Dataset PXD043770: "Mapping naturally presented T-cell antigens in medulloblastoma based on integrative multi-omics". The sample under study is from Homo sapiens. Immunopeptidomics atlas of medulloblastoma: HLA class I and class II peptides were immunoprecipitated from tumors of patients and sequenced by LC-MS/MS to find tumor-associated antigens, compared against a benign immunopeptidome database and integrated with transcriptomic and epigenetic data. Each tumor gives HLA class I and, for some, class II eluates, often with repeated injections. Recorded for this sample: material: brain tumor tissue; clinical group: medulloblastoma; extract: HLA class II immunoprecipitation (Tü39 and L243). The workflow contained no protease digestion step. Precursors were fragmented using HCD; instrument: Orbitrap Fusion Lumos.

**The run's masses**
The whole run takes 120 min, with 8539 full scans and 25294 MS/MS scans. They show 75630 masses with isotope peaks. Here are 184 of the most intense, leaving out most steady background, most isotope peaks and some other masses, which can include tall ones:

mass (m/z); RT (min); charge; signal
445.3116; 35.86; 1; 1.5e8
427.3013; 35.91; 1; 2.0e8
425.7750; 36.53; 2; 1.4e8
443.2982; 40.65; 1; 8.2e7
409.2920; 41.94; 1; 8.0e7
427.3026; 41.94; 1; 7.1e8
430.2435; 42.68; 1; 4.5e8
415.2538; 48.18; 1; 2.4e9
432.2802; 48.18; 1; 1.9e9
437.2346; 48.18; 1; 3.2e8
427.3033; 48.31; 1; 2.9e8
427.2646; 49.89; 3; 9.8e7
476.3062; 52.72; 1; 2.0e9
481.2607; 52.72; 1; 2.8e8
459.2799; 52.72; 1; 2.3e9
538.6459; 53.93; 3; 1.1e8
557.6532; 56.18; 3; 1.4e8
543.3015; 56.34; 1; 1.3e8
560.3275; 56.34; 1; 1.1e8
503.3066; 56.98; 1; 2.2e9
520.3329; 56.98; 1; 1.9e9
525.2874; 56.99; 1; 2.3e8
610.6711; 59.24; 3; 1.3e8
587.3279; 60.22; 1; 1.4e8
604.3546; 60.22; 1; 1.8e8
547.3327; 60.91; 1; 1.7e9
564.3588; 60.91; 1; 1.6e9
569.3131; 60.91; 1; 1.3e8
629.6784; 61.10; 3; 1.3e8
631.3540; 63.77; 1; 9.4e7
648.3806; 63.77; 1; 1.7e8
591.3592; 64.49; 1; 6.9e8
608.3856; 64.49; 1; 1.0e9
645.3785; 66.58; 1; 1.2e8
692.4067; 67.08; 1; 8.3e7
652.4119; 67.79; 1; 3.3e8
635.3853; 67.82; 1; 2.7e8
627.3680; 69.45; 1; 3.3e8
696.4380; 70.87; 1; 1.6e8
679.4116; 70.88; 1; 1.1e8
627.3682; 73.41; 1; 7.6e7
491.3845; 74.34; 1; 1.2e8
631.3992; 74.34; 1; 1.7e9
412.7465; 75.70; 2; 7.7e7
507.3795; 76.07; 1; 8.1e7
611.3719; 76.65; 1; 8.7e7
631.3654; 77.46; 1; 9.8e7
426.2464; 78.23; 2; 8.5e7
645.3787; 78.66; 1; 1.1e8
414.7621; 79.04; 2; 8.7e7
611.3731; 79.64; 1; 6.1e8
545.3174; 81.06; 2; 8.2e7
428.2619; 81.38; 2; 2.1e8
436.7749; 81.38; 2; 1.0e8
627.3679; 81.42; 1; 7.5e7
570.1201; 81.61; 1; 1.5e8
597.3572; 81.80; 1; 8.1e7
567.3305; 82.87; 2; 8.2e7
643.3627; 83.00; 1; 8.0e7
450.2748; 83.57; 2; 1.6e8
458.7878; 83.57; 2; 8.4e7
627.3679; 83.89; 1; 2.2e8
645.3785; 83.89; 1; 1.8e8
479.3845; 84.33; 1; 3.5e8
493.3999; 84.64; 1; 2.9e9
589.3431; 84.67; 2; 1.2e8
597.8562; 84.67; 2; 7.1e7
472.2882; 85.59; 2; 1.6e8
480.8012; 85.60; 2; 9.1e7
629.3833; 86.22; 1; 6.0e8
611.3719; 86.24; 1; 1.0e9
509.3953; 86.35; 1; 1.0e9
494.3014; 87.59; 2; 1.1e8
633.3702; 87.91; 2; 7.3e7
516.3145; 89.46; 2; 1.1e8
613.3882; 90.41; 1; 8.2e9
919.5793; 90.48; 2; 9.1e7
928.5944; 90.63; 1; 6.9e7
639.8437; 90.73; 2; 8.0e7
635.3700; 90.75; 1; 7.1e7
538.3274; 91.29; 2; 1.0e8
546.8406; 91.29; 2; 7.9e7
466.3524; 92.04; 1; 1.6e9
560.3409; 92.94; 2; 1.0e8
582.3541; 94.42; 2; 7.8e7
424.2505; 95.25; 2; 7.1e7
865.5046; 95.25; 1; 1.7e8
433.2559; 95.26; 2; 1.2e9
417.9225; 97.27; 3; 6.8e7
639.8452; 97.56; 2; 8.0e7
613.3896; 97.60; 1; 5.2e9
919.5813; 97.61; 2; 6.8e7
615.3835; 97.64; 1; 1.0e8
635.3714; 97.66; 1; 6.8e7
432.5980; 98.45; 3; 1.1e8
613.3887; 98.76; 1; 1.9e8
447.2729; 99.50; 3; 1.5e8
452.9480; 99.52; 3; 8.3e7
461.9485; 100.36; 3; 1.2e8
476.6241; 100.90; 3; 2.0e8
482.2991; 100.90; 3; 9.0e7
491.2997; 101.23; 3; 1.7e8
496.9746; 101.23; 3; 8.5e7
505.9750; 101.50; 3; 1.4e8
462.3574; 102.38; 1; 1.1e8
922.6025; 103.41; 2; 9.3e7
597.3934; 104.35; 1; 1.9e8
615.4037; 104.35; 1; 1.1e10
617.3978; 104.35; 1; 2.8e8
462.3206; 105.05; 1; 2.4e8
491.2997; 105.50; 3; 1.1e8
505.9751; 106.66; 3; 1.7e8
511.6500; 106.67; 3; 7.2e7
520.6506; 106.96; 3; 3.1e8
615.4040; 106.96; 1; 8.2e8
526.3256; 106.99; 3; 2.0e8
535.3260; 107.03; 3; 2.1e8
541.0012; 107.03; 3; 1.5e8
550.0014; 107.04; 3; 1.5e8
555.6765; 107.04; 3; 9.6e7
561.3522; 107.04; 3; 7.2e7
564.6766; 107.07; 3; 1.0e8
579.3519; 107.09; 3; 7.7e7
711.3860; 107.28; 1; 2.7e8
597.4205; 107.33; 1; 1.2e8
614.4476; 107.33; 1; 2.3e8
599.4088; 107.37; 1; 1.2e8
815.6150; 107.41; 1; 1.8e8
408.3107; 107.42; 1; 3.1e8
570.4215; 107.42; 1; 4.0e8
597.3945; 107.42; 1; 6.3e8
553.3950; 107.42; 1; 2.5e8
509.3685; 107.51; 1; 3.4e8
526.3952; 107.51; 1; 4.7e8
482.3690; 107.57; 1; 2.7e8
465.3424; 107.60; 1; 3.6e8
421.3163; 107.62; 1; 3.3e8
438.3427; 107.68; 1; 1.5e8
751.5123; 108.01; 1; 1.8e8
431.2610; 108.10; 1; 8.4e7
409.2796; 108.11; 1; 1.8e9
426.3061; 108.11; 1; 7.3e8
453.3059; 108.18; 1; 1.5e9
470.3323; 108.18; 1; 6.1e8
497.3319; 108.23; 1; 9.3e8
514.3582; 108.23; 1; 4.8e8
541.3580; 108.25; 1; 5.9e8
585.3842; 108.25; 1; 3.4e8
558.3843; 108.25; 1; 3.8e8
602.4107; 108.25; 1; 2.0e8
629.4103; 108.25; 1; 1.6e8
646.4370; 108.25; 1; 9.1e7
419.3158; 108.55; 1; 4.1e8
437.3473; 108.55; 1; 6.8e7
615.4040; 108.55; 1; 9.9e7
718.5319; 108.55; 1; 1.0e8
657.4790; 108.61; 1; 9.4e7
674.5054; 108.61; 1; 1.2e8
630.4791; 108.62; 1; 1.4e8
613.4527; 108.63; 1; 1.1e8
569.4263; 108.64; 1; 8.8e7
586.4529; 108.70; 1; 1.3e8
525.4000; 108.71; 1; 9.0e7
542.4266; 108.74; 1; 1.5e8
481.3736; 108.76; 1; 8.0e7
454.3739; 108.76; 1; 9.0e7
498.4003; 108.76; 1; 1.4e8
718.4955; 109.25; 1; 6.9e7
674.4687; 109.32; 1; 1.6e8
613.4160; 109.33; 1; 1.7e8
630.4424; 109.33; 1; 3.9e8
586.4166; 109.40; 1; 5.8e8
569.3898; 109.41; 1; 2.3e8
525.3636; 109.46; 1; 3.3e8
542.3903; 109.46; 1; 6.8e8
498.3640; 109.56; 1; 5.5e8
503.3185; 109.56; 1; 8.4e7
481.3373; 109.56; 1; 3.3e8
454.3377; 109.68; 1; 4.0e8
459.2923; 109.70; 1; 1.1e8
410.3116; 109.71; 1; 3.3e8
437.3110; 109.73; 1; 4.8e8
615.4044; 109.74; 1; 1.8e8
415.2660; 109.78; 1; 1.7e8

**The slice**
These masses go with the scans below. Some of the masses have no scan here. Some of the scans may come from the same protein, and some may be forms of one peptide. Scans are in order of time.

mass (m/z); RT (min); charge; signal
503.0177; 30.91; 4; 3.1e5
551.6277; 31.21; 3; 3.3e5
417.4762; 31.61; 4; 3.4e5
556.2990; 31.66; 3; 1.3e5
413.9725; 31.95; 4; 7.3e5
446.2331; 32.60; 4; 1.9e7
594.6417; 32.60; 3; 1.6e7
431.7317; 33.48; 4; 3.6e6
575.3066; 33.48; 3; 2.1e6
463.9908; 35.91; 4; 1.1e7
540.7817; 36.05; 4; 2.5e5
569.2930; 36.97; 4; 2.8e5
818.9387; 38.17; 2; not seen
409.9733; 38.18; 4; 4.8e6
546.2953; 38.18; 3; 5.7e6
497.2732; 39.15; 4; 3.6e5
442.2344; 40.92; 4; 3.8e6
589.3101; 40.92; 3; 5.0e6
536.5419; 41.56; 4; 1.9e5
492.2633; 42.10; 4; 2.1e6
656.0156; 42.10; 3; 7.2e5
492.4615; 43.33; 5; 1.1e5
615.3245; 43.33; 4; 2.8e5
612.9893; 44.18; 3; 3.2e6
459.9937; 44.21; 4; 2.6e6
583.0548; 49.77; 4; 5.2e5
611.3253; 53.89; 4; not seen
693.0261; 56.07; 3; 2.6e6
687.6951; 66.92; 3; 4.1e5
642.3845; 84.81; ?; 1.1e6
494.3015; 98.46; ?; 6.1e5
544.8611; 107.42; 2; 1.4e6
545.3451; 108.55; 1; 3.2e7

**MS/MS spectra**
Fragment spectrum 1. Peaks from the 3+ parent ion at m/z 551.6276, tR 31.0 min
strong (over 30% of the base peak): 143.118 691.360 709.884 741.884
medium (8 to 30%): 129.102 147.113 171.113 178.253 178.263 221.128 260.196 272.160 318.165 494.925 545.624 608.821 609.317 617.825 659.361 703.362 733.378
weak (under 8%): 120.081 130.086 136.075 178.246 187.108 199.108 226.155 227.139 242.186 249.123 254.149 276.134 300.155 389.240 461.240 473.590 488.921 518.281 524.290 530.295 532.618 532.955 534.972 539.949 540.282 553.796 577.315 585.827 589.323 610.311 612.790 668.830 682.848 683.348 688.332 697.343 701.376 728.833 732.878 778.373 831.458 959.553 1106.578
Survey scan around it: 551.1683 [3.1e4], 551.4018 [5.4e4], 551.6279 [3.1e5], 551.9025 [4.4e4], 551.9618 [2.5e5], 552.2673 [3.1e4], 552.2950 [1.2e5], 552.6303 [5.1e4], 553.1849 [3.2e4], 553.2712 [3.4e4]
Best match: GLTFQM[Oxidation]KKNAEELK
Conf.: near certain, 99%
Protein: Apolipoprotein A-IV (APOA4, P06727)
Peak annotations: y12^2 (741.884), a2 (143.118), y11^2 (691.360), y12-CH4SO^2 (709.884), precursor-H2O^3 (545.624), y1-H2O (129.102), b2 (171.113), y12^3 (494.925), y2 (260.196), y11-CH4SO^2 (659.361), y10-NH3^2 (609.317), y10^2 (617.825), b3 (272.160), y1 (147.113), internal-TF-CO (221.128), y6 (703.362), y10-H2O^2 (608.821), y9^2 (553.796), precursor-CH4SO^3 (530.295), y7 (831.458), b12^2 (697.343), immonium F (120.081), b3-H2O (254.149), y8 (959.553), y12-H2O^2 (732.878), y1-NH3 (130.086), internal-TF (249.123), y5 (589.323), y13^3 M+1 (532.955), b12-H2O^2 (688.332), internal-FQ (276.134), y13^3 (532.618), y11^3 (461.240), y11-NH3^2 M+1 (683.348), y9 (1106.578), y10-CH4SO^2 (585.827), y2-H2O (242.186), y4 (518.281), y11-NH3^2 (682.848), y3 (389.240)

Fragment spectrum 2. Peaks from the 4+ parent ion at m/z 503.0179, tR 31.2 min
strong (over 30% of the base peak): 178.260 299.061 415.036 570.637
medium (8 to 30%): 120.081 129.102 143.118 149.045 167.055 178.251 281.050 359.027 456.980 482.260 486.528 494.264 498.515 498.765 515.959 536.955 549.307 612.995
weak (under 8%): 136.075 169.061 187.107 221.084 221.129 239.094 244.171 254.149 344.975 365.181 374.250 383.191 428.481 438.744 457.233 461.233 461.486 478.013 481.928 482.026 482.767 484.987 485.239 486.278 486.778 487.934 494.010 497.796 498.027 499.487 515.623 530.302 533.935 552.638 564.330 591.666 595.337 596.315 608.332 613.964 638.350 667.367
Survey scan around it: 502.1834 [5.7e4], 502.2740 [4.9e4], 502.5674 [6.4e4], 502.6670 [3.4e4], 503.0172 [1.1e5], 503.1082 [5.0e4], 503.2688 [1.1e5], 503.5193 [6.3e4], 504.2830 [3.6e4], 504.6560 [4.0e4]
Best match: EGLTFQM[Oxidation]KKNAEELKAR
Conf.: very likely, 90%
Protein: Apolipoprotein A-IV (APOA4, P06727)
Peak annotations: y14^3 (570.637), y13^3 (536.955), precursor-H2O^4 (498.515), precursor-NH3^4 (498.765), immonium F (120.081), y4^2 (244.171), y15^3 (608.332), y8-NH3^2 (457.233), b4-H2O (383.191), y12^3 (487.934), y3 (374.250), b2-H2O (169.061), y11^2 (667.367)

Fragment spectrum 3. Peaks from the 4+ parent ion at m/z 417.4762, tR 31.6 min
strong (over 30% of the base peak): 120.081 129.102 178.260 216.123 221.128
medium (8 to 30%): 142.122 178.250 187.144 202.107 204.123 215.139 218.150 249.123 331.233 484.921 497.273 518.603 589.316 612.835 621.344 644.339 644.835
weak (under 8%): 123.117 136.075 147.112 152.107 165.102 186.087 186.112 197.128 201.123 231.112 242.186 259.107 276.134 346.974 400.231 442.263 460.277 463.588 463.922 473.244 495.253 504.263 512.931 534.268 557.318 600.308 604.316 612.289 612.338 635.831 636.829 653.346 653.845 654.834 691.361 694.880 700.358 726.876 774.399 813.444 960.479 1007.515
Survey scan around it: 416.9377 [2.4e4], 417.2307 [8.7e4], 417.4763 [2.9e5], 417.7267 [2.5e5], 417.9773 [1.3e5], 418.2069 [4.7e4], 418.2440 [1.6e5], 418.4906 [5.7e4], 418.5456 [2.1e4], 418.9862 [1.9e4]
Best match: LTFQM[Oxidation]KKNAEELKA
Conf.: near certain, 99%
Protein: Apolipoprotein A-IV (APOA4, P06727)
Peak annotations: immonium F (120.081), a2 (187.144), y2 (218.150), y12^3 (484.921), y5 (589.316), y13^3 (518.603), y11-NH3^2 (644.835), b2 (215.139), y3 (331.233), y11-H2O^2 (644.339), y11-CH4SO^2 (621.344), y2-NH3 (201.123), y12^2 (726.876), y4 (460.277), y7 (774.399), y11^2 M+1 (653.845), y11^2 (653.346), y4-H2O (442.263), y12-CH4SO^2 (694.880), b4-NH3 (473.244), b8^2 (504.263), b10^2 (604.316), b2-H2O (197.128)

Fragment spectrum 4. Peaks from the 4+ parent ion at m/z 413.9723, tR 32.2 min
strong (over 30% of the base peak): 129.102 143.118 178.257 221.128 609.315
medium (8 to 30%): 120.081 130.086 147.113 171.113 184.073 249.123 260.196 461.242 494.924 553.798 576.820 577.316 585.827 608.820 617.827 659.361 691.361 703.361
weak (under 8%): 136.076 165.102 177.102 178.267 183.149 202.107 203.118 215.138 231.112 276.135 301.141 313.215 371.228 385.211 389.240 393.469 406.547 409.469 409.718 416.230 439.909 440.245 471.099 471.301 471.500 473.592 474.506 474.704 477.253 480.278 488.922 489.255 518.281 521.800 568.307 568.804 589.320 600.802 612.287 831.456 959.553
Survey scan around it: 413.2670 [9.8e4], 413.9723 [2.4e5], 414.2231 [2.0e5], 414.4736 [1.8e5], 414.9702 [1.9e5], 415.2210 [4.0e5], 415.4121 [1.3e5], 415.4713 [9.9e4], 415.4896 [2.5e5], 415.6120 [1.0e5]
Same neutral mass as scan 1, at another charge. The peaks in common include scan 1's y6, y7, y8, y9^2, y10^2, y11^2, y11^3 and y12^3.
Best match: GLTFQM[Oxidation]KKNAEELK
Conf.: near certain, 99%
Protein: Apolipoprotein A-IV (APOA4, P06727)
Peak annotations: a2 (143.118), internal-TF-CO (221.128), y1-H2O (129.102), y10-NH3^2 (609.315), y2 (260.196), immonium F (120.081), y10-H2O^2 (608.820), y1 (147.113), y12^3 (494.924), b2 (171.113), y1-NH3 (130.086), y11^3 (461.242), y6 (703.361), y11^2 (691.361), y10^2 (617.827), y10-CH4SO^2 (585.827), internal-TF (249.123), y11-CH4SO^2 (659.361), y9^2 (553.798), y5 (589.320), y7 (831.456), y9-CH4SO^2 (521.800), y3-H2O (371.228), internal-FQ (276.135), y3 (389.240), y8 (959.553), y4 (518.281), y8^2 (480.278), y7^2 (416.230), internal-TF-H2O (231.112), internal-LT (215.138), precursor-H2O^4 (409.469), precursor-NH3^4 (409.718)

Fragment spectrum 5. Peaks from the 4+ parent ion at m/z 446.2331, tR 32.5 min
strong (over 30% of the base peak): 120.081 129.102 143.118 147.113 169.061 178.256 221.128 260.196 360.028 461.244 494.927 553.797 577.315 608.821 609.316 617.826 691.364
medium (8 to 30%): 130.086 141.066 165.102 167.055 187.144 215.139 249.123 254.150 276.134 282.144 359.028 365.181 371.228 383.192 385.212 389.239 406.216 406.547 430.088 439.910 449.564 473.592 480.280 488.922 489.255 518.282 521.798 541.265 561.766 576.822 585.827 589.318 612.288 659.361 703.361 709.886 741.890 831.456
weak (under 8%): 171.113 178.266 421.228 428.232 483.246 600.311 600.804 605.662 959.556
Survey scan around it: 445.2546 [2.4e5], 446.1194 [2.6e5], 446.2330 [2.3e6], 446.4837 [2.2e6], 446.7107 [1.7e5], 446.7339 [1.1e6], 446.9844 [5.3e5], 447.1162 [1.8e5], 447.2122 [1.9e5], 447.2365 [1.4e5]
Against scan 1, this peptide measures about 129.04 Da heavier. The peaks in common include scan 1's y7, y8, y9^2, y10^2, y11^2, y11^3, y12^2 and y12^3.
Best match: EGLTFQM[Oxidation]KKNAEELK
Conf.: near certain, 99%
Protein: Apolipoprotein A-IV (APOA4, P06727)
Peak annotations: internal-TF-CO (221.128), y12^3 (494.927), y11^3 (461.244), y10-NH3^2 (609.316), y2 (260.196), immonium F (120.081), y1-H2O (129.102), y11^2 (691.364), y1 (147.113), y10-H2O^2 (608.821), internal-GL-CO (143.118), y10^2 (617.826), y9^2 (553.797), b2-H2O (169.061), b4-H2O (383.192), y6 (703.361), y12^2 (741.890), y1-NH3 (130.086), y11-CH4SO^2 (659.361), y10-CH4SO^2 (585.827), y5 (589.318), y9-CH4SO^2 (521.798), internal-FQ (276.134), internal-TF (249.123), y12-CH4SO^2 (709.886), internal-LT-CO (187.144), y4 (518.282), internal-LT (215.139), y7 (831.456), y3 (389.239), y3-H2O (371.228), b3-H2O (282.144), y8^2 (480.280), internal-GL (171.113), y8 (959.556)

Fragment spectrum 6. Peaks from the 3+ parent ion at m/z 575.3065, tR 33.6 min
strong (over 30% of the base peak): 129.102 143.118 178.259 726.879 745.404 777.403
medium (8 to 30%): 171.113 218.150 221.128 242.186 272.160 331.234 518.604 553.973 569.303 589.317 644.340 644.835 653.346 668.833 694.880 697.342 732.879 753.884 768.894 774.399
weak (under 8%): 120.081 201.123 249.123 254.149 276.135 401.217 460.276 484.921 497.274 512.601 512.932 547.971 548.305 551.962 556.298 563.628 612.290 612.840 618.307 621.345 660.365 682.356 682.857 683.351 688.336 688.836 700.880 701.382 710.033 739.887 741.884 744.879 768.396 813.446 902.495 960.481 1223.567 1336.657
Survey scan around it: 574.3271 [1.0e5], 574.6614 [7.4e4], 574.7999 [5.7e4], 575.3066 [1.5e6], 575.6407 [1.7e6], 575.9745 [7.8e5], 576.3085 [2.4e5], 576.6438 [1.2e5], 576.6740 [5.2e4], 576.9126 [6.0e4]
Relative to scan 3, the neutral mass is about 57.02 Da heavier. Shared peaks include that scan's y3, y4, y5, y7, y11^2, y12^2, y12^3 and y13^3. Shifted by that mass: scan 3's b2 to 272.160 (b3 here).
Best match: GLTFQM[Oxidation]KKNAEELKA
Conf.: near certain, 99%
Protein: Apolipoprotein A-IV (APOA4, P06727)
Peak annotations: a2 (143.118), y13^2 (777.403), y12^2 (726.879), y13-CH4SO^2 (745.404), b2 (171.113), y13^3 (518.604), y2 (218.150), precursor-H2O^3 (569.303), b3 (272.160), internal-TF-CO (221.128), y12-CH4SO^2 (694.880), y11-NH3^2 (644.835), y5 (589.317), y3 (331.234), y11^2 (653.346), b12^2 (697.342), b13^2 (753.884), y13-NH3^2 (768.894), y7 (774.399), y11-H2O^2 (644.340), precursor-CH4SO^3 (553.973), internal-LK (242.186), b13-H2O^2 (744.879), b3-H2O (254.149), internal-TF (249.123), y8 (902.495), y13-H2O^2 (768.396), y14^3 (556.298), y11-CH4SO^2 (621.345), y12^3 (484.921), immonium F (120.081), b12-H2O^2 M+1 (688.836), y2-NH3 (201.123), b12-H2O^2 (688.336), internal-FQ (276.135), b4-H2O (401.217), y4 (460.276)

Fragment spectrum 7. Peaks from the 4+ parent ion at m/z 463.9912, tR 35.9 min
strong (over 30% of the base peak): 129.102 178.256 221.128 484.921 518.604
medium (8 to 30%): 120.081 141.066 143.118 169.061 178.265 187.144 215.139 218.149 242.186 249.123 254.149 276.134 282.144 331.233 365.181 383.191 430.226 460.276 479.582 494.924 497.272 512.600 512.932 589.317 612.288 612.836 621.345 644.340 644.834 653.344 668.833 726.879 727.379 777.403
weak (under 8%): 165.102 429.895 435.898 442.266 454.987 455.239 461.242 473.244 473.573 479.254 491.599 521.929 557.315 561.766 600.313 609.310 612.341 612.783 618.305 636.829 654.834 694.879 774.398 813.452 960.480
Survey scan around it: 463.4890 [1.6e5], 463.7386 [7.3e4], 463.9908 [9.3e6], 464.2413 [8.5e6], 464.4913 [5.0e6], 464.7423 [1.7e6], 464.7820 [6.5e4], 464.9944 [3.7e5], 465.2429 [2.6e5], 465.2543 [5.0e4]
Compared with scan 5, this peptide measures about 71.03 Da heavier. Shifted by that mass: that scan's y1 to 218.149 (y2 here), y2 to 331.233 (y3 here), y3 to 460.276 (y4 here), y4 to 589.317 (y5 here), y6 to 774.398 (y7 here).
Best match: EGLTFQM[Oxidation]KKNAEELKA
Conf.: near certain, 99%
Protein: Apolipoprotein A-IV (APOA4, P06727)
Peak annotations: y13^3 (518.604), y12^3 (484.921), immonium F (120.081), y2 (218.149), y11-NH3^2 (644.834), b2-H2O (169.061), b4-H2O (383.191), y5 (589.317), y11^2 (653.344), y3 (331.233), y12^2 M+1 (727.379), y12^2 (726.879), y4 (460.276), y11-H2O^2 (644.340), y13^2 (777.403), y11-CH4SO^2 (621.345), b3-H2O (282.144), y7 (774.398), y4-H2O (442.266), y11^3 (435.898), y12-CH4SO^2 (694.879)

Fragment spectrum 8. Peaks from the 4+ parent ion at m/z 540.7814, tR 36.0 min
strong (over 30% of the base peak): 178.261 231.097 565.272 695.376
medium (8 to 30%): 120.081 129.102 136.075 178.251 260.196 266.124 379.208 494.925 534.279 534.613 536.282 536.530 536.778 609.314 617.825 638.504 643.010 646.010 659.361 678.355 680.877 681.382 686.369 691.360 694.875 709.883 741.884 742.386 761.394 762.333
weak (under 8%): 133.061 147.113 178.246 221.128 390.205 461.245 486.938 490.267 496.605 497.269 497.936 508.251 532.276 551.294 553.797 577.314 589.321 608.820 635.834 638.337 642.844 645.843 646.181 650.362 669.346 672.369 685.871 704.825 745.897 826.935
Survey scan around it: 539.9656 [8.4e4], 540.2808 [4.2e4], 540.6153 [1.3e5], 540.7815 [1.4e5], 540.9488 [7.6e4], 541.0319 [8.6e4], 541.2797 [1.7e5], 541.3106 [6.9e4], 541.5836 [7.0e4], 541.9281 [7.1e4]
Against scan 5, the neutral mass is about 378.19 Da heavier. Shared peaks include that scan's y2, y5, y9^2, y10^2, y11^2, y11^3, y12^2 and y12^3.
Best match: HQLEGLTFQM[Oxidation]KKNAEELK
Conf.: near certain, 99%
Protein: Apolipoprotein A-IV (APOA4, P06727)
Peak annotations: b5 (565.272), y12^2 M+1 (742.386), y12^2 (741.884), y11^2 (691.360), y1-H2O (129.102), b6 (678.355), precursor-NH3^4 (536.530), immonium F (120.081), b2 (266.124), precursor-NH3^4 M+1 (536.778), y12-CH4SO^2 (709.883), y12^3 (494.925), y10-NH3^2 (609.314), b3 (379.208), y10^2 (617.825), y2 (260.196), precursor-H2O^4 (536.282), b7-H2O (761.394), y11-CH4SO^2 (659.361), y14^2 (826.935), y9^2 (553.797), y1 (147.113), y5 (589.321), internal-LTFQ (490.267), b7^2 (390.205), y10-H2O^2 (608.820), b4 (508.251), a6 (650.362), y11^3 (461.245)

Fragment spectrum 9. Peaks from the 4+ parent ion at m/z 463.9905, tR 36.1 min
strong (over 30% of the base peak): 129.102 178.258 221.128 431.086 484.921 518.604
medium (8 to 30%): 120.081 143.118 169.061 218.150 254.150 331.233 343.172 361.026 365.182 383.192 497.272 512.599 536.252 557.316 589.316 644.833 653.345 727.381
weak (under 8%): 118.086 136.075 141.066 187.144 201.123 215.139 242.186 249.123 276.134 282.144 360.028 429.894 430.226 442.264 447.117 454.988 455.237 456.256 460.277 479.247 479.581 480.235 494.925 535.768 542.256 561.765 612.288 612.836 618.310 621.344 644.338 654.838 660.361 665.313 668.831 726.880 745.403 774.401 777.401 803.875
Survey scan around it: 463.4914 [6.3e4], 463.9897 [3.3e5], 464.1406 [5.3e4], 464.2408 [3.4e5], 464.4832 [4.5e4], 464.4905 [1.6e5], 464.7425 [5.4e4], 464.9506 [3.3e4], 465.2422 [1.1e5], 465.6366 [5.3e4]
The same precursor as scan 7 and at about the same time. Recurring here: scan 7's y4, y5, y7, y11^2, y12^2, y12^3, y13^2 and y13^3.
Best match: EGLTFQM[Oxidation]KKNAEELKA
Conf.: near certain, 99%
Protein: Apolipoprotein A-IV (APOA4, P06727)
Peak annotations: y13^3 (518.604), y12^3 (484.921), immonium F (120.081), y2 (218.150), y11-NH3^2 (644.833), b2-H2O (169.061), b4-H2O (383.192), y5 (589.316), y11^2 (653.345), y12^2 M+1 (727.381), y3 (331.233), y11-H2O^2 (644.338), y4 (460.277), y12^2 (726.880), y13^2 (777.401), y6 (660.361), b3-H2O (282.144), y4-H2O (442.264), y2-NH3 (201.123), y7 (774.401), y11-CH4SO^2 (621.344), y13-CH4SO^2 (745.403)

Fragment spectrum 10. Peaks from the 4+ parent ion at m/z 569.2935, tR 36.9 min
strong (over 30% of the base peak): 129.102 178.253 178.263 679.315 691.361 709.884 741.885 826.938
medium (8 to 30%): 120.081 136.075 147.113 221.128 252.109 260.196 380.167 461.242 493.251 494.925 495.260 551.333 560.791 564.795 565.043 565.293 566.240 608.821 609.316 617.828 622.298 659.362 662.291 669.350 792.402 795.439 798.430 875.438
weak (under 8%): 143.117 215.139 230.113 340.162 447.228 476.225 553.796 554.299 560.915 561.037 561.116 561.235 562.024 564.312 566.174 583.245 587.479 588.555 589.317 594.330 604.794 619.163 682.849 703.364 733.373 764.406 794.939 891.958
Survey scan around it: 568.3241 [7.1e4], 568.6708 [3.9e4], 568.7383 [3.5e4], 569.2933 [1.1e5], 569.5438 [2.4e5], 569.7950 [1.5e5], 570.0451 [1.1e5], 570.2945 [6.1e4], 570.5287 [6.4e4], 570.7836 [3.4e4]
Compared with scan 8, the neutral mass is about 114.05 Da heavier. Shared peaks include that scan's y5, y9^2, y10^2, y11^2, y11^3, y12^2, y12^3 and y14^2. Moved by the same mass: that scan's b2 to 380.167 (b3 here), b3 to 493.251 (b4 here), b4 to 622.298 (b5 here), b5 to 679.315 (b6 here), b6 to 792.402 (b7 here).
Best match: NHQLEGLTFQM[Oxidation]KKNAEELK
Conf.: near certain, 99%
Protein: Apolipoprotein A-IV (APOA4, P06727)
Peak annotations: y12^2 (741.885), b6 (679.315), y11^2 (691.361), y1-H2O (129.102), y14^2 (826.938), y12-CH4SO^2 (709.884), b4 (493.251), b2 (252.109), b3 (380.167), b7 (792.402), y12^3 M+1 (495.260), y12^3 (494.925), immonium F (120.081), y2 (260.196), y11-CH4SO^2 (659.362), y10^2 (617.828), y10-NH3^2 (609.316), y10-H2O^2 (608.821), b5 (622.298), y14-CH4SO^2 M+1 (795.439), b6-NH3 (662.291), y13^2 (798.430), b8-H2O (875.438), precursor-H2O^4 (564.795), y1 (147.113), y11^3 (461.242), y9^2 M+1 (554.299), y14-CH4SO^2 (794.939), a7 (764.406), b8^2 (447.228), y5 (589.317), internal-LT (215.139), b4-NH3 (476.225), y12-NH3^2 (733.373), y6 (703.364), y9^2 (553.796), b6^2 (340.162), y11-NH3^2 (682.849)

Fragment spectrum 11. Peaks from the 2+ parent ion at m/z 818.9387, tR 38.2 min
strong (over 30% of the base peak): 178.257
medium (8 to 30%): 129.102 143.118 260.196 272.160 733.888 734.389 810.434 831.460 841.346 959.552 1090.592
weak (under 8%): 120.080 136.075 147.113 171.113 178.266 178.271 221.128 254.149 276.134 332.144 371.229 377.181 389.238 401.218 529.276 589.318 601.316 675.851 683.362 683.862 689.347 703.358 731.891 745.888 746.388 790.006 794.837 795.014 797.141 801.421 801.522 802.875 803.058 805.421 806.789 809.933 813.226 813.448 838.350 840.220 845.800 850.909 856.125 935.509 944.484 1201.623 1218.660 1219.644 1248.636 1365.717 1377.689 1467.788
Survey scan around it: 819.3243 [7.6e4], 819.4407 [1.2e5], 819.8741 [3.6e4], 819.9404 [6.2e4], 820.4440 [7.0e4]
Compared with scan 4, this peptide measures about 16.00 Da lighter. The peaks in common include that scan's b2, y1, y2, y3, y5, y6, y7 and y8. Shifted by that mass, divided by the ion's charge: scan 4's y11^2 to 683.362.
Best match: GLTFQMKKNAEELK
Conf.: near certain, 99%
Protein: Apolipoprotein A-IV (APOA4, P06727)
Peak annotations: y9 (1090.592), y2 (260.196), b3 (272.160), y8 (959.552), y1-H2O (129.102), precursor-NH3^2 (810.434), y12^2 M+1 (734.389), y7 (831.460), y12^2 (733.888), a2 (143.118), y6 (703.358), precursor-H2O^2 (809.933), y1 (147.113), b2 (171.113), b3-H2O (254.149), y10 (1218.660), b12 (1377.689), y11^2 M+1 (683.862), b4-H2O (401.218), b11 (1248.636), y11^2 (683.362), y11 (1365.717), b12^2 (689.347), y3 (389.238), y10-NH3^2 (601.316), internal-TFQ (377.181), immonium F (120.080), y3-H2O (371.229), y10-NH3 (1201.623), b5-H2O (529.276), internal-FQ (276.134), y5 (589.318), y7-H2O (813.448), b13^2 (745.888)

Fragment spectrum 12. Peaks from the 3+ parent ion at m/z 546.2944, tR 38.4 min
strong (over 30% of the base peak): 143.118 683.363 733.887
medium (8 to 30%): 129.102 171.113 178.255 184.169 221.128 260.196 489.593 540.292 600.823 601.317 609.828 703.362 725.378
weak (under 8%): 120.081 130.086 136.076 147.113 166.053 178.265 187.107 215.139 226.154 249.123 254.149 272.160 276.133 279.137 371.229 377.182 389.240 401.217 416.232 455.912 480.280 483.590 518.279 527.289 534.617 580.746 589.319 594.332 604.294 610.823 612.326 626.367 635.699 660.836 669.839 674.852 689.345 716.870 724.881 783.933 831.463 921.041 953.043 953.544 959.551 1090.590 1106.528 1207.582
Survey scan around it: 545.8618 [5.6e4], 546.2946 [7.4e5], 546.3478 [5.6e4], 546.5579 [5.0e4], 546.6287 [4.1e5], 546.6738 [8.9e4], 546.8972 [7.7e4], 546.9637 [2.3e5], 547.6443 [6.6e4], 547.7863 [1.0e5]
The same neutral mass as scan 11, in a different charge state and at about the same time. Recurring here: that scan's y3, y5, y6, y7, y8, y9, y11^2 and y12^2.
Best match: GLTFQMKKNAEELK
Conf.: near certain, 99%
Protein: Apolipoprotein A-IV (APOA4, P06727)
Peak annotations: y12^2 (733.887), a2 (143.118), y11^2 (683.363), y1-H2O (129.102), precursor-H2O^3 (540.292), y10^2 (609.828), b2 (171.113), y10-NH3^2 (601.317), y12^3 (489.593), y2 (260.196), internal-TF-CO (221.128), y6 (703.362), y10-H2O^2 (600.823), y12-NH3^2 (725.378), y1 (147.113), b3 (272.160), y7 (831.463), y9 (1090.590), y8 (959.551), y12-H2O^2 (724.881), immonium F (120.081), y5 (589.319), internal-TFQ (377.182), internal-TF (249.123), b3-H2O (254.149), y13^3 (527.289), y1-NH3 (130.086), b12^2 (689.345), y11^3 (455.912), internal-FQ (276.133), y11-NH3^2 (674.852), y4 (518.279), internal-LT (215.139), y3 (389.240), y7^2 (416.232), b4-H2O (401.217), y3-H2O (371.229), y8^2 (480.280)

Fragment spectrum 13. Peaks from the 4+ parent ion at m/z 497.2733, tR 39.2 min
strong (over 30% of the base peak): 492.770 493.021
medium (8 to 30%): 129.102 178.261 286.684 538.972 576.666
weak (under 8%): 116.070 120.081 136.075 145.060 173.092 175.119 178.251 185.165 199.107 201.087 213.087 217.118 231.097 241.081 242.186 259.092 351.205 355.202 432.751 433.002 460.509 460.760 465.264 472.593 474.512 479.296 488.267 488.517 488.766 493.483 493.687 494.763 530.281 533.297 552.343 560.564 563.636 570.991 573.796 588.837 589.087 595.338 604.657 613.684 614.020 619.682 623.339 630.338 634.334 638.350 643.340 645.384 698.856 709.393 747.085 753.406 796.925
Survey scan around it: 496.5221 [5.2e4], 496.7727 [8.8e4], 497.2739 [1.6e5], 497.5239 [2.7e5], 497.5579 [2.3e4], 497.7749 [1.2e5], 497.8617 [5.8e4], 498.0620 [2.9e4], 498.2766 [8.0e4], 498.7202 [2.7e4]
Best match: EELKARISASAEELRQR
Conf.: near certain, 99%
Protein: Apolipoprotein A-IV (APOA4, P06727)
Peak annotations: precursor-NH3^4 (493.021), precursor-H2O^4 (492.770), y15^3 (576.666), y14^3 (538.972), y4^2 (286.684), y16^3 (619.682), a2 (231.097), y15^4 M+1 (433.002), y10^2 (573.796), b2 (259.092), y9^2 (530.281), y15^4 (432.751), y8^2 (494.763), y5^2 (351.205), b2-H2O (241.081), internal-AE-CO (173.092), y11^2 (630.338), y12^3 (472.593), b13-H2O^2 (698.856), internal-AE (201.087), b12-H2O^2 (634.334), b6-H2O (709.393), y1 (175.119), internal-LK (242.186), b6-H2O^2 (355.202), b16^3 (604.657), b12^2 (643.340)

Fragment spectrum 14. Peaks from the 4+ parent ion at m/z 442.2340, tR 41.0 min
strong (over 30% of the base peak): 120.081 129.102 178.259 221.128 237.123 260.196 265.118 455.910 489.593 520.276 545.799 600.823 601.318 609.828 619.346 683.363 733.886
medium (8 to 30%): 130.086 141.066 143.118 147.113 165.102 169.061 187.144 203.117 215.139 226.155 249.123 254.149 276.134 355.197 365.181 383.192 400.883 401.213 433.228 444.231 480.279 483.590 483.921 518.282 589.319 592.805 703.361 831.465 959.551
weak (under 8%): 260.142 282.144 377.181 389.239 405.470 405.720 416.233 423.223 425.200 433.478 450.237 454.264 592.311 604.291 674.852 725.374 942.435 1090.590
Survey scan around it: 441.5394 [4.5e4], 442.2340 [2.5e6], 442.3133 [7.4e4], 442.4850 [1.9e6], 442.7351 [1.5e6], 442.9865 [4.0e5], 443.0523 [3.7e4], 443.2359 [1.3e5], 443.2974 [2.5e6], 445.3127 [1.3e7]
Relative to scan 5, the neutral mass is about 16.00 Da lighter. The peaks in common include scan 5's y1, y2, y3, y4, y5, y6, y8 and y8^2. Moved by the same mass, divided by the ion's charge: that scan's y9^2 to 545.799, y10^2 to 609.828, y11^2 to 683.363, y11^3 to 455.910, y12^2 to 733.886.
Best match: EGLTFQMKKNAEELK
Conf.: near certain, 99%
Protein: Apolipoprotein A-IV (APOA4, P06727)
Peak annotations: internal-TF-CO (221.128), y10-NH3^2 (601.318), y12^3 (489.593), immonium F (120.081), y10^2 (609.828), y11^2 (683.363), y11^3 (455.910), y1-H2O (129.102), y10-H2O^2 (600.823), y9^2 (545.799), y2 (260.196), y12^2 (733.886), y1 (147.113), b2-H2O (169.061), y6 (703.361), b4-H2O (383.192), internal-FQ (276.134), y8^2 (480.279), y5 (589.319), internal-TF (249.123), y1-NH3 (130.086), y8 (959.551), internal-LT-CO (187.144), internal-LT (215.139), y4 (518.282), internal-TFQ (377.181), y7^2 (416.233), b3-H2O (282.144), y3 (389.239), internal-MK (260.142), y11-NH3^2 (674.852), y9 (1090.590), y12-NH3^2 (725.374)

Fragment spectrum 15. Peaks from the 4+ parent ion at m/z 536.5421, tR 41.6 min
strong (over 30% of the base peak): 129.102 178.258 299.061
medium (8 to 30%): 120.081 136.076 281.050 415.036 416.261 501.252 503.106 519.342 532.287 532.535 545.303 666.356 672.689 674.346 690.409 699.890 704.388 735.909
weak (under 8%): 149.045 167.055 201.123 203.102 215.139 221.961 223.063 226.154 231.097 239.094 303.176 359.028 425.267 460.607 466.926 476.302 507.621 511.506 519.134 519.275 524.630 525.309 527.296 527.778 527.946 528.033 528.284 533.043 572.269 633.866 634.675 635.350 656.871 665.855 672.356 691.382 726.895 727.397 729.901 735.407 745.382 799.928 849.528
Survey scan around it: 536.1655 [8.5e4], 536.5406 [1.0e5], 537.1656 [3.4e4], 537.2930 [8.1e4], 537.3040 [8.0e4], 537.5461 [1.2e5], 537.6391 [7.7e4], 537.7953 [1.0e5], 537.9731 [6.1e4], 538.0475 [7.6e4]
Best match: KNAEELKARISASAEELRQ
Conf.: near certain, 99%
Protein: Apolipoprotein A-IV (APOA4, P06727)
Peak annotations: y4 (545.303), precursor-NH3^4 (532.287), precursor-NH3^4 M+1 (532.535), y5 (674.346), y3 (416.261), b13^2 (699.890), y18^3 M+1 (672.689), b14^2 M+1 (735.909), b18^3 (666.356), b14^2 (735.407), y4-NH3 (528.284), b13-NH3^2 (691.382), y18^3 (672.356), y12^2 (665.855), b15^2 (799.928), y4-H2O (527.296), y13^2 (729.901), b5 (572.269), b14-NH3^2 M+1 (727.397), y14^3 (524.630), y6 (745.382), y2 (303.176), b14-NH3^2 (726.895), b13^3 (466.926)

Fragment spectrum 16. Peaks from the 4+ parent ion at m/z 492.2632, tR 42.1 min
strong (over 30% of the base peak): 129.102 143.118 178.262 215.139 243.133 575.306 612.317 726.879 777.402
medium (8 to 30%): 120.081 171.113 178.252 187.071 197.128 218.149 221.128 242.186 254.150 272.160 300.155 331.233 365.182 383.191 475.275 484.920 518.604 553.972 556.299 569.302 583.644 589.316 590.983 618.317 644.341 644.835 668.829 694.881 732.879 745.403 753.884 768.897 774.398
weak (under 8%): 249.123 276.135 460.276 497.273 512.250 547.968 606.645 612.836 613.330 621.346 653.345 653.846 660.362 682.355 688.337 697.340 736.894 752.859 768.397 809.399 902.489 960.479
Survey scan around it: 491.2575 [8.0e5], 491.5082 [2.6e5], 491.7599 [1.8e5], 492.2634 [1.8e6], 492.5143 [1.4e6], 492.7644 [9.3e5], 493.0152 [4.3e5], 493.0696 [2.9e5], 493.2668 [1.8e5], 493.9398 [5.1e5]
Relative to scan 7, this peptide measures about 113.09 Da heavier. The peaks in common include scan 7's y4, y5, y7, y11^2, y12^2, y12^3, y13^2 and y13^3.
Best match: LEGLTFQM[Oxidation]KKNAEELKA
Conf.: near certain, 99%
Protein: Apolipoprotein A-IV (APOA4, P06727)
Peak annotations: a2 (215.139), y13^2 (777.402), internal-GL-CO (143.118), y15^3 (575.306), b2 (243.133), y12^2 (726.879), y2 (218.149), y13^3 (518.604), y13-CH4SO^2 (745.403), internal-GL (171.113), b11-H2O^2 (644.835), y5 (589.316), y16^3 (618.317), internal-TF-CO (221.128), y3 (331.233), y12-CH4SO^2 (694.881), immonium F (120.081), a3 (272.160), b3 (300.155), y7 (774.398), internal-EG (187.071), y14^3 (556.299), internal-LK (242.186), y13-H2O^2 M+1 (768.897), b13^2 (753.884), y11-H2O^2 (644.341), y12^3 (484.920), b11^2 (653.846), y11^2 (653.345), y4 (460.276), y8 (902.489), y13-H2O^2 (768.397), b14-H2O^2 (809.399), internal-FQ (276.135), internal-TF (249.123), y11-CH4SO^2 (621.346)

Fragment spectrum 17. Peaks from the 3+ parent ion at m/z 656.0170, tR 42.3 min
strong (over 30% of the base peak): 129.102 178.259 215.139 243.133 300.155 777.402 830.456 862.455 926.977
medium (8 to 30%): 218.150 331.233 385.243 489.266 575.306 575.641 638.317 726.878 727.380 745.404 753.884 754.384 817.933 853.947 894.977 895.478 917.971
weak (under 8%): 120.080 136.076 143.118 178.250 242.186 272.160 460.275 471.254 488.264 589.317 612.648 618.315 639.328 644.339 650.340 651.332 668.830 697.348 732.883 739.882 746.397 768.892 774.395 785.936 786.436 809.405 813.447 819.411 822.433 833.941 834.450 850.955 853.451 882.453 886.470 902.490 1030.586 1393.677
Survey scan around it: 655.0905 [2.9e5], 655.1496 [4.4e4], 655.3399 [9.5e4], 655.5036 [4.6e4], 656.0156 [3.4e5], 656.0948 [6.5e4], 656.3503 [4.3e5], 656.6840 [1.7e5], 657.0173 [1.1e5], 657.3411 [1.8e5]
Same neutral mass as scan 16, at another charge and at about the same time. Recurring here: that scan's y4, y5, y7, y8, y12^2, y13^2, y15^3 and y16^3.
Best match: LEGLTFQM[Oxidation]KKNAEELKA
Conf.: near certain, 99%
Protein: Apolipoprotein A-IV (APOA4, P06727)
Peak annotations: y15^2 (862.455), a2 (215.139), b2 (243.133), y13^2 (777.402), y15-CH4SO^2 (830.456), y16^2 (926.977), b3 (300.155), y2 (218.150), y16-CH4SO^2 M+1 (895.478), y12^2 M+1 (727.380), y12^2 (726.878), y15^3 M+1 (575.641), y3 (331.233), y13-CH4SO^2 (745.404), y16-CH4SO^2 (894.977), y15-NH3^2 (853.947), b13^2 M+1 (754.384), y15^3 (575.306), y16-H2O^2 (917.971), b13^2 (753.884), y7 (774.395), y14^2 M+1 (834.450), a3 (272.160), y5 (589.317), internal-LK (242.186), y16^3 (618.315), y14^2 (833.941), y11-H2O^2 (644.339), y15-H2O^2 (853.451), y8 (902.490), immonium F (120.080), b14-H2O^2 (809.405), y13-NH3^2 (768.892), precursor-NH3^3 (650.340), y4 (460.275), y9 (1030.586)

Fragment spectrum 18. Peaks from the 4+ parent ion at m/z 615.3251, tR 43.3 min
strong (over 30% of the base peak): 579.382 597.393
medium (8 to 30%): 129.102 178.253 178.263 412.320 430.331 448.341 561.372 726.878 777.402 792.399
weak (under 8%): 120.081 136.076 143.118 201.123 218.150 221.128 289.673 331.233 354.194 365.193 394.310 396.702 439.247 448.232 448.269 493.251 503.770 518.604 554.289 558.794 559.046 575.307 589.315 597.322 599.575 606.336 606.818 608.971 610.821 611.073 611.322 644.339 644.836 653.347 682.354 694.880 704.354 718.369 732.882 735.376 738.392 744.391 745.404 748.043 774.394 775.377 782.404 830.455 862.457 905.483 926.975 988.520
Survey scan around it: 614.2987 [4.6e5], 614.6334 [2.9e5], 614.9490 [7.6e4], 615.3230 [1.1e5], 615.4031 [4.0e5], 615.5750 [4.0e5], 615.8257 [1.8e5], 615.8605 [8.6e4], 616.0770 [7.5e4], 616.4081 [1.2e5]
Against scan 17, this peptide measures about 492.24 Da heavier. Shared peaks include that scan's y3, y5, y7, y12^2, y13^2, y15^2, y15^3 and y16^2. Shifted by that mass, divided by the ion's charge: scan 17's b2 to 735.376 (b6 here), b3 to 792.399 (b7 here), y16^3 to 782.404 (y20^3 here).
Best match: LNHQLEGLTFQM[Oxidation]KKNAEELKA
Conf.: near certain, 99%
Protein: Apolipoprotein A-IV (APOA4, P06727)
Peak annotations: y13^2 (777.402), b7 (792.399), y12^2 (726.878), y15^2 (862.457), y13^3 (518.604), y13-CH4SO^2 (745.404), y2 (218.150), b5 (606.336), b8 (905.483), precursor-NH3^4 (611.073), immonium F (120.081), b4 (493.251), y5 (589.315), precursor-NH3^4 M+1 (611.322), y12-CH4SO^2 (694.880), precursor-H2O^4 (610.821), b6 (735.376), y11^2 (653.347), b7-NH3 (775.377), y11-NH3^2 (644.836), y7 (774.394), y3 (331.233), b3 (365.193), y19^3 (744.391), y11-H2O^2 (644.339), y15-CH4SO^2 (830.455), b7^2 (396.702), y15^3 (575.307), y2-NH3 (201.123), b9^2 (503.770), y20^3 (782.404), y16^2 (926.975), y12-NH3^2 (718.369), b9-H2O (988.520)

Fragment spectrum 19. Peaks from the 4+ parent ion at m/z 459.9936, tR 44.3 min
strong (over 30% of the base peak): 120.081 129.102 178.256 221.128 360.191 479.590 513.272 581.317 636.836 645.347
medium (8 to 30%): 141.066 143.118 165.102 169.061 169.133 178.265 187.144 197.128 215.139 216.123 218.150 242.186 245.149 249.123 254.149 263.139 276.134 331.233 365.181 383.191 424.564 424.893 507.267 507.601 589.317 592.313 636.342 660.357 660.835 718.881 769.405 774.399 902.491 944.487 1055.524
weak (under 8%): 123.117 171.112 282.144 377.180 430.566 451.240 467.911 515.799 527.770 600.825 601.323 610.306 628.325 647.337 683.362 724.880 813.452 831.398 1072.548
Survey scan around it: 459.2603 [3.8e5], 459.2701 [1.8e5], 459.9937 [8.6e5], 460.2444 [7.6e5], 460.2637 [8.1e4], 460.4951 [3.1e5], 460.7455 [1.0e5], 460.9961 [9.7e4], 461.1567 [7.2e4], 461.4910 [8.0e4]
Relative to scan 9, this peptide measures about 15.99 Da lighter. The peaks in common include that scan's y2, y3, y5, y6 and y7. Shifted by that mass, divided by the ion's charge: that scan's y11^2 to 645.347, y12^2 to 718.881, y12^3 to 479.590, y13^2 to 769.405, y13^3 to 513.272.
Best match: EGLTFQMKKNAEELKA
Conf.: near certain, 99%
Protein: Apolipoprotein A-IV (APOA4, P06727)
Peak annotations: y13^3 (513.272), y12^3 (479.590), y11-NH3^2 (636.836), immonium F (120.081), y11^2 (645.347), y10^2 (581.317), y2 (218.150), b2-H2O (169.061), y11-H2O^2 (636.342), b4-H2O (383.191), y12^2 (718.881), y3 (331.233), y13^2 (769.405), y8 (902.491), y6 (660.357), y5 (589.317), y7 (774.399), b3-H2O (282.144), y9^2 (515.799), y11^3 (430.566), internal-TFQ (377.180)

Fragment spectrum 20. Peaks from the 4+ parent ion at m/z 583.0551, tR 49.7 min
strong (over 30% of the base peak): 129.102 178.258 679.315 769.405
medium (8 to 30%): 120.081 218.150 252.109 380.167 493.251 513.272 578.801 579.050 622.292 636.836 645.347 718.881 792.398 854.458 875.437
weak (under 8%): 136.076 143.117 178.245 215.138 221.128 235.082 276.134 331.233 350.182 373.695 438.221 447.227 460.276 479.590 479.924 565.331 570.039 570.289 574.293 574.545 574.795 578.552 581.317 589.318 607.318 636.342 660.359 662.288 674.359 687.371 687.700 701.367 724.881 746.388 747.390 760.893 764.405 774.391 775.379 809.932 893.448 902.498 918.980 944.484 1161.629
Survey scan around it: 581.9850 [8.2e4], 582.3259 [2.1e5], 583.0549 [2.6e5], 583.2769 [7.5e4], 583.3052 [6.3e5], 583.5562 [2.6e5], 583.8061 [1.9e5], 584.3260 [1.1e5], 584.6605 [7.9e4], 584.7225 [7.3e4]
Against scan 19, the neutral mass is about 492.25 Da heavier. Shared peaks include that scan's y7, y8, y10^2, y11^2, y12^2, y12^3, y13^2 and y13^3.
Best match: NHQLEGLTFQMKKNAEELKA
Conf.: near certain, 99%
Protein: Apolipoprotein A-IV (APOA4, P06727)
Peak annotations: b6 (679.315), y13^2 (769.405), y12^2 (718.881), immonium F (120.081), b2 (252.109), b7 (792.398), precursor-NH3^4 (578.801), b4 (493.251), b3 (380.167), y11-NH3^2 (636.836), precursor-NH3^4 M+1 (579.050), y15^2 (854.458), y2 (218.150), y13^3 (513.272), y11^2 (645.347), b8-H2O (875.437), b5 (622.292), y10^2 (581.317), b8 (893.448), y11-H2O^2 (636.342), precursor-H2O^4 (578.552), y12^3 M+1 (479.924), y3 (331.233), b8^2 (447.227), y7 (774.391), y13-NH3^2 (760.893), b19^3 (747.390), b2-NH3 (235.082), y12^3 (479.590), a7 (764.405), y8 (902.498), b7-NH3 (775.379), y6 (660.359), b6-NH3 (662.288), y4 (460.276), b8-H2O^2 (438.221), y10 (1161.629), internal-FQ (276.134), y16^2 (918.980), internal-LT (215.138), y5 (589.318)

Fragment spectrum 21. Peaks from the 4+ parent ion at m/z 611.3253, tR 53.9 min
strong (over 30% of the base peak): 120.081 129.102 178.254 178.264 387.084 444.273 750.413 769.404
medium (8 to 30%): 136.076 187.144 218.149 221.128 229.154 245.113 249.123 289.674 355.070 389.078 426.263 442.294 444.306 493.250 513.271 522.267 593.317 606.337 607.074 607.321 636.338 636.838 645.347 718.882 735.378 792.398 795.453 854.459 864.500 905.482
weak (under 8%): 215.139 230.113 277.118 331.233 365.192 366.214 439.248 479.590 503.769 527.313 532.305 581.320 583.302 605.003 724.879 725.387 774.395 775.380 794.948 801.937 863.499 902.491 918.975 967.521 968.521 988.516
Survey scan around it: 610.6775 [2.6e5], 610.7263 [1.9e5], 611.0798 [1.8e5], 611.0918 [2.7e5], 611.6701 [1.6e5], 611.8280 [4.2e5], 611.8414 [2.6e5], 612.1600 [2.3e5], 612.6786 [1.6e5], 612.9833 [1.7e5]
Relative to scan 18, the neutral mass is about 16.00 Da lighter. Shared peaks include scan 18's b5, b6, b7, b8, b9^2, y2, y3 and y7. Moved by the same mass, divided by the ion's charge: scan 18's y11^2 to 645.347, y12^2 to 718.882, y13^2 to 769.404, y13^3 to 513.271, y15^2 to 854.459.
Best match: LNHQLEGLTFQMKKNAEELKA
Conf.: near certain, 99%
Protein: Apolipoprotein A-IV (APOA4, P06727)
Peak annotations: immonium F (120.081), y13^2 (769.404), y12^2 (718.882), b7 (792.398), y15^2 (854.459), y2 (218.149), b5 (606.337), b4 (493.250), y11-NH3^2 (636.838), b8 (905.482), y11^2 (645.347), y11-H2O^2 (636.338), y13^3 (513.271), b6 (735.378), y7 (774.395), y12^3 (479.590), b9^2 (503.769), y10^2 (581.320), b3 (365.192), y16^2 (918.975), y8 (902.491), y3 (331.233), b9-H2O (988.516)
Probably co-isolated: FEKKYVATLGVEVHPL (3+, m/z 610.68): y2 (229.154), b2 (277.118), y3 (366.214), y7 (750.413), y8 (863.499), b8 (967.521)

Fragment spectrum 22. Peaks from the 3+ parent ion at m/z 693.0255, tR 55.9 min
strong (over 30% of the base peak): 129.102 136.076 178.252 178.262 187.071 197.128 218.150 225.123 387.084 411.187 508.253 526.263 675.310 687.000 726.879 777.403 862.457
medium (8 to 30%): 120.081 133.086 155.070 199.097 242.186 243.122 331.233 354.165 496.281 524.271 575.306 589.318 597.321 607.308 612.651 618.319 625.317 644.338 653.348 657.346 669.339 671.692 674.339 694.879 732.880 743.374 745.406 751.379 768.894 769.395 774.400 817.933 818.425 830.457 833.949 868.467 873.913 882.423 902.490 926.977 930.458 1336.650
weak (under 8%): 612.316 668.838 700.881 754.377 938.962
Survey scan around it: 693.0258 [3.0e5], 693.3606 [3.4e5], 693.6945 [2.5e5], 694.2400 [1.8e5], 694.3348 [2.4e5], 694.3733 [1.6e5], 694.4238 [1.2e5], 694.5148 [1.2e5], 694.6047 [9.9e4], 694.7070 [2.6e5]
Relative to scan 17, the neutral mass is about 111.03 Da heavier. The peaks in common include that scan's y8, y12^2, y13^2, y14^2, y15^2, y15^3, y16^2 and y16^3. Shifted by that mass: that scan's b2 to 354.165 (b3 here), b3 to 411.187 (b4 here).
Best match: [Gln->pyro-Glu]-QLEGLTFQM[Oxidation]KKNAEELKA
Conf.: near certain, 99%
Protein: Apolipoprotein A-IV (APOA4, P06727)
Peak annotations: y13^2 (777.403), b4 (411.187), y15^2 (862.457), a2 (197.128), y12^2 (726.879), b2 (225.123), y2 (218.150), y13-CH4SO^2 (745.406), immonium F (120.081), b3 (354.165), y13-NH3^2 M+1 (769.395), b15^2 (873.913), y15^3 (575.306), b6-H2O (607.308), y16^2 (926.977), y15-CH4SO^2 (830.457), b6 (625.317), y14^2 (833.949), y3 (331.233), b16^2 (930.458), y12-CH4SO^2 (694.879), y13-NH3^2 (768.894), y16^3 (618.319), y5 (589.318), y11-H2O^2 (644.338), a6 (597.321), b5 (524.271), y7 (774.400), y11^2 (653.348), y8 (902.490), precursor-CH4SO^3 (671.692), b7-H2O (754.377)

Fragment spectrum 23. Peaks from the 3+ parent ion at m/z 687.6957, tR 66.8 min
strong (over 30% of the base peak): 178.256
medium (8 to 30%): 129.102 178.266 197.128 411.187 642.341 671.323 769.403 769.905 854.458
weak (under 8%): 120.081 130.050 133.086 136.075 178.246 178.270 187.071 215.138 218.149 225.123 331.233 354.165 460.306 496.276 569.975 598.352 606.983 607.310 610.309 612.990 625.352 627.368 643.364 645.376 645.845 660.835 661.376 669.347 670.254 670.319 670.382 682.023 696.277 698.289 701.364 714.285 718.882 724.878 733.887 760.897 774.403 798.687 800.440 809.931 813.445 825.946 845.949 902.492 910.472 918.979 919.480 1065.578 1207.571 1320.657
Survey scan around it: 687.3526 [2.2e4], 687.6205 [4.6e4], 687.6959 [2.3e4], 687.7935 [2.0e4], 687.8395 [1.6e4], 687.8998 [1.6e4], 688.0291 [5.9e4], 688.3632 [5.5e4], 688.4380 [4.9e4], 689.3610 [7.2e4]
Against scan 22, this peptide measures about 15.99 Da lighter. Recurring here: that scan's b2, b3, b4, y2, y3, y7 and y8. Moved by the same mass, divided by the ion's charge: that scan's y12^2 to 718.882, y13^2 to 769.403, y14^2 to 825.946, y15^2 to 854.458, y15^3 to 569.975.
Best match: [Gln->pyro-Glu]-QLEGLTFQMKKNAEELKA
Conf.: near certain, 99%
Protein: Apolipoprotein A-IV (APOA4, P06727)
Peak annotations: y13^2 M+1 (769.905), y13^2 (769.403), y15^2 (854.458), a2 (197.128), y6-H2O (642.341), b4 (411.187), b2 (225.123), y12^2 (718.882), y2 (218.149), y16^2 M+1 (919.480), y14^2 (825.946), immonium F (120.081), b6-H2O (607.310), y16^2 (918.979), b3 (354.165), y16-NH3^2 (910.472), y8 (902.492), precursor-NH3^3 (682.023), y3 (331.233), y13-NH3^2 (760.897), y15^3 (569.975), y16^3 (612.990), y7 (774.403), b12^2 (701.364), y15-NH3^2 (845.949)

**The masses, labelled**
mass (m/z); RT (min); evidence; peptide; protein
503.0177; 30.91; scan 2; EGLTFQM[Oxidation]KKNAEELKAR; APOA4
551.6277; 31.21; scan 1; GLTFQM[Oxidation]KKNAEELK; APOA4
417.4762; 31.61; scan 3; LTFQM[Oxidation]KKNAEELKA; APOA4
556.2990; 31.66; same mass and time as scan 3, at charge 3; LTFQM[Oxidation]KKNAEELKA; APOA4
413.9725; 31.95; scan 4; GLTFQM[Oxidation]KKNAEELK; APOA4
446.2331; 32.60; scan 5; EGLTFQM[Oxidation]KKNAEELK; APOA4
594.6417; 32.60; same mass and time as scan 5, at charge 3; EGLTFQM[Oxidation]KKNAEELK; APOA4
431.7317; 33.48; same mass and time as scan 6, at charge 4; GLTFQM[Oxidation]KKNAEELKA; APOA4
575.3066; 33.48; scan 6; GLTFQM[Oxidation]KKNAEELKA; APOA4
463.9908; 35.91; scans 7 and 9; EGLTFQM[Oxidation]KKNAEELKA; APOA4
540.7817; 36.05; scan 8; HQLEGLTFQM[Oxidation]KKNAEELK; APOA4
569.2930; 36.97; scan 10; NHQLEGLTFQM[Oxidation]KKNAEELK; APOA4
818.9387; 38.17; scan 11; GLTFQMKKNAEELK; APOA4
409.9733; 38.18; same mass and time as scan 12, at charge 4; GLTFQMKKNAEELK; APOA4
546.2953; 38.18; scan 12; GLTFQMKKNAEELK; APOA4
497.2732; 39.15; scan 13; EELKARISASAEELRQR; APOA4
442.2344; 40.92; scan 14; EGLTFQMKKNAEELK; APOA4
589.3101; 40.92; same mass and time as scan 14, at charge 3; EGLTFQMKKNAEELK; APOA4
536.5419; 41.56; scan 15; KNAEELKARISASAEELRQ; APOA4
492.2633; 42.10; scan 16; LEGLTFQM[Oxidation]KKNAEELKA; APOA4
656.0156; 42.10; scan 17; LEGLTFQM[Oxidation]KKNAEELKA; APOA4
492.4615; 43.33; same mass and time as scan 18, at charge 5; LNHQLEGLTFQM[Oxidation]KKNAEELKA; APOA4
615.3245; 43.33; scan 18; LNHQLEGLTFQM[Oxidation]KKNAEELKA; APOA4
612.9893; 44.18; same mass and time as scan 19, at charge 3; EGLTFQMKKNAEELKA; APOA4
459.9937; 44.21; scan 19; EGLTFQMKKNAEELKA; APOA4
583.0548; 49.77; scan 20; NHQLEGLTFQMKKNAEELKA; APOA4
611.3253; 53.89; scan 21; LNHQLEGLTFQMKKNAEELKA; APOA4
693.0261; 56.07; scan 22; [Gln->pyro-Glu]-QLEGLTFQM[Oxidation]KKNAEELKA; APOA4
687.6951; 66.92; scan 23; [Gln->pyro-Glu]-QLEGLTFQMKKNAEELKA; APOA4
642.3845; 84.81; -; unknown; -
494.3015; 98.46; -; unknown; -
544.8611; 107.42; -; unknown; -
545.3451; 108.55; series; likely a PEG-type polymer or detergent, in a series 44.026 Da apart in neutral mass; -

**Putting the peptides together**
- Scans 1, 2, 3, 4, 5, 6, 7, 8, 9, 10, 11, 12, 13, 14, 15, 16, 17, 18, 19, 20, 21, 22 and 23: 14 peptides of Apolipoprotein A-IV (APOA4, P06727). These scans cover residues 234-266 of its 396 residues.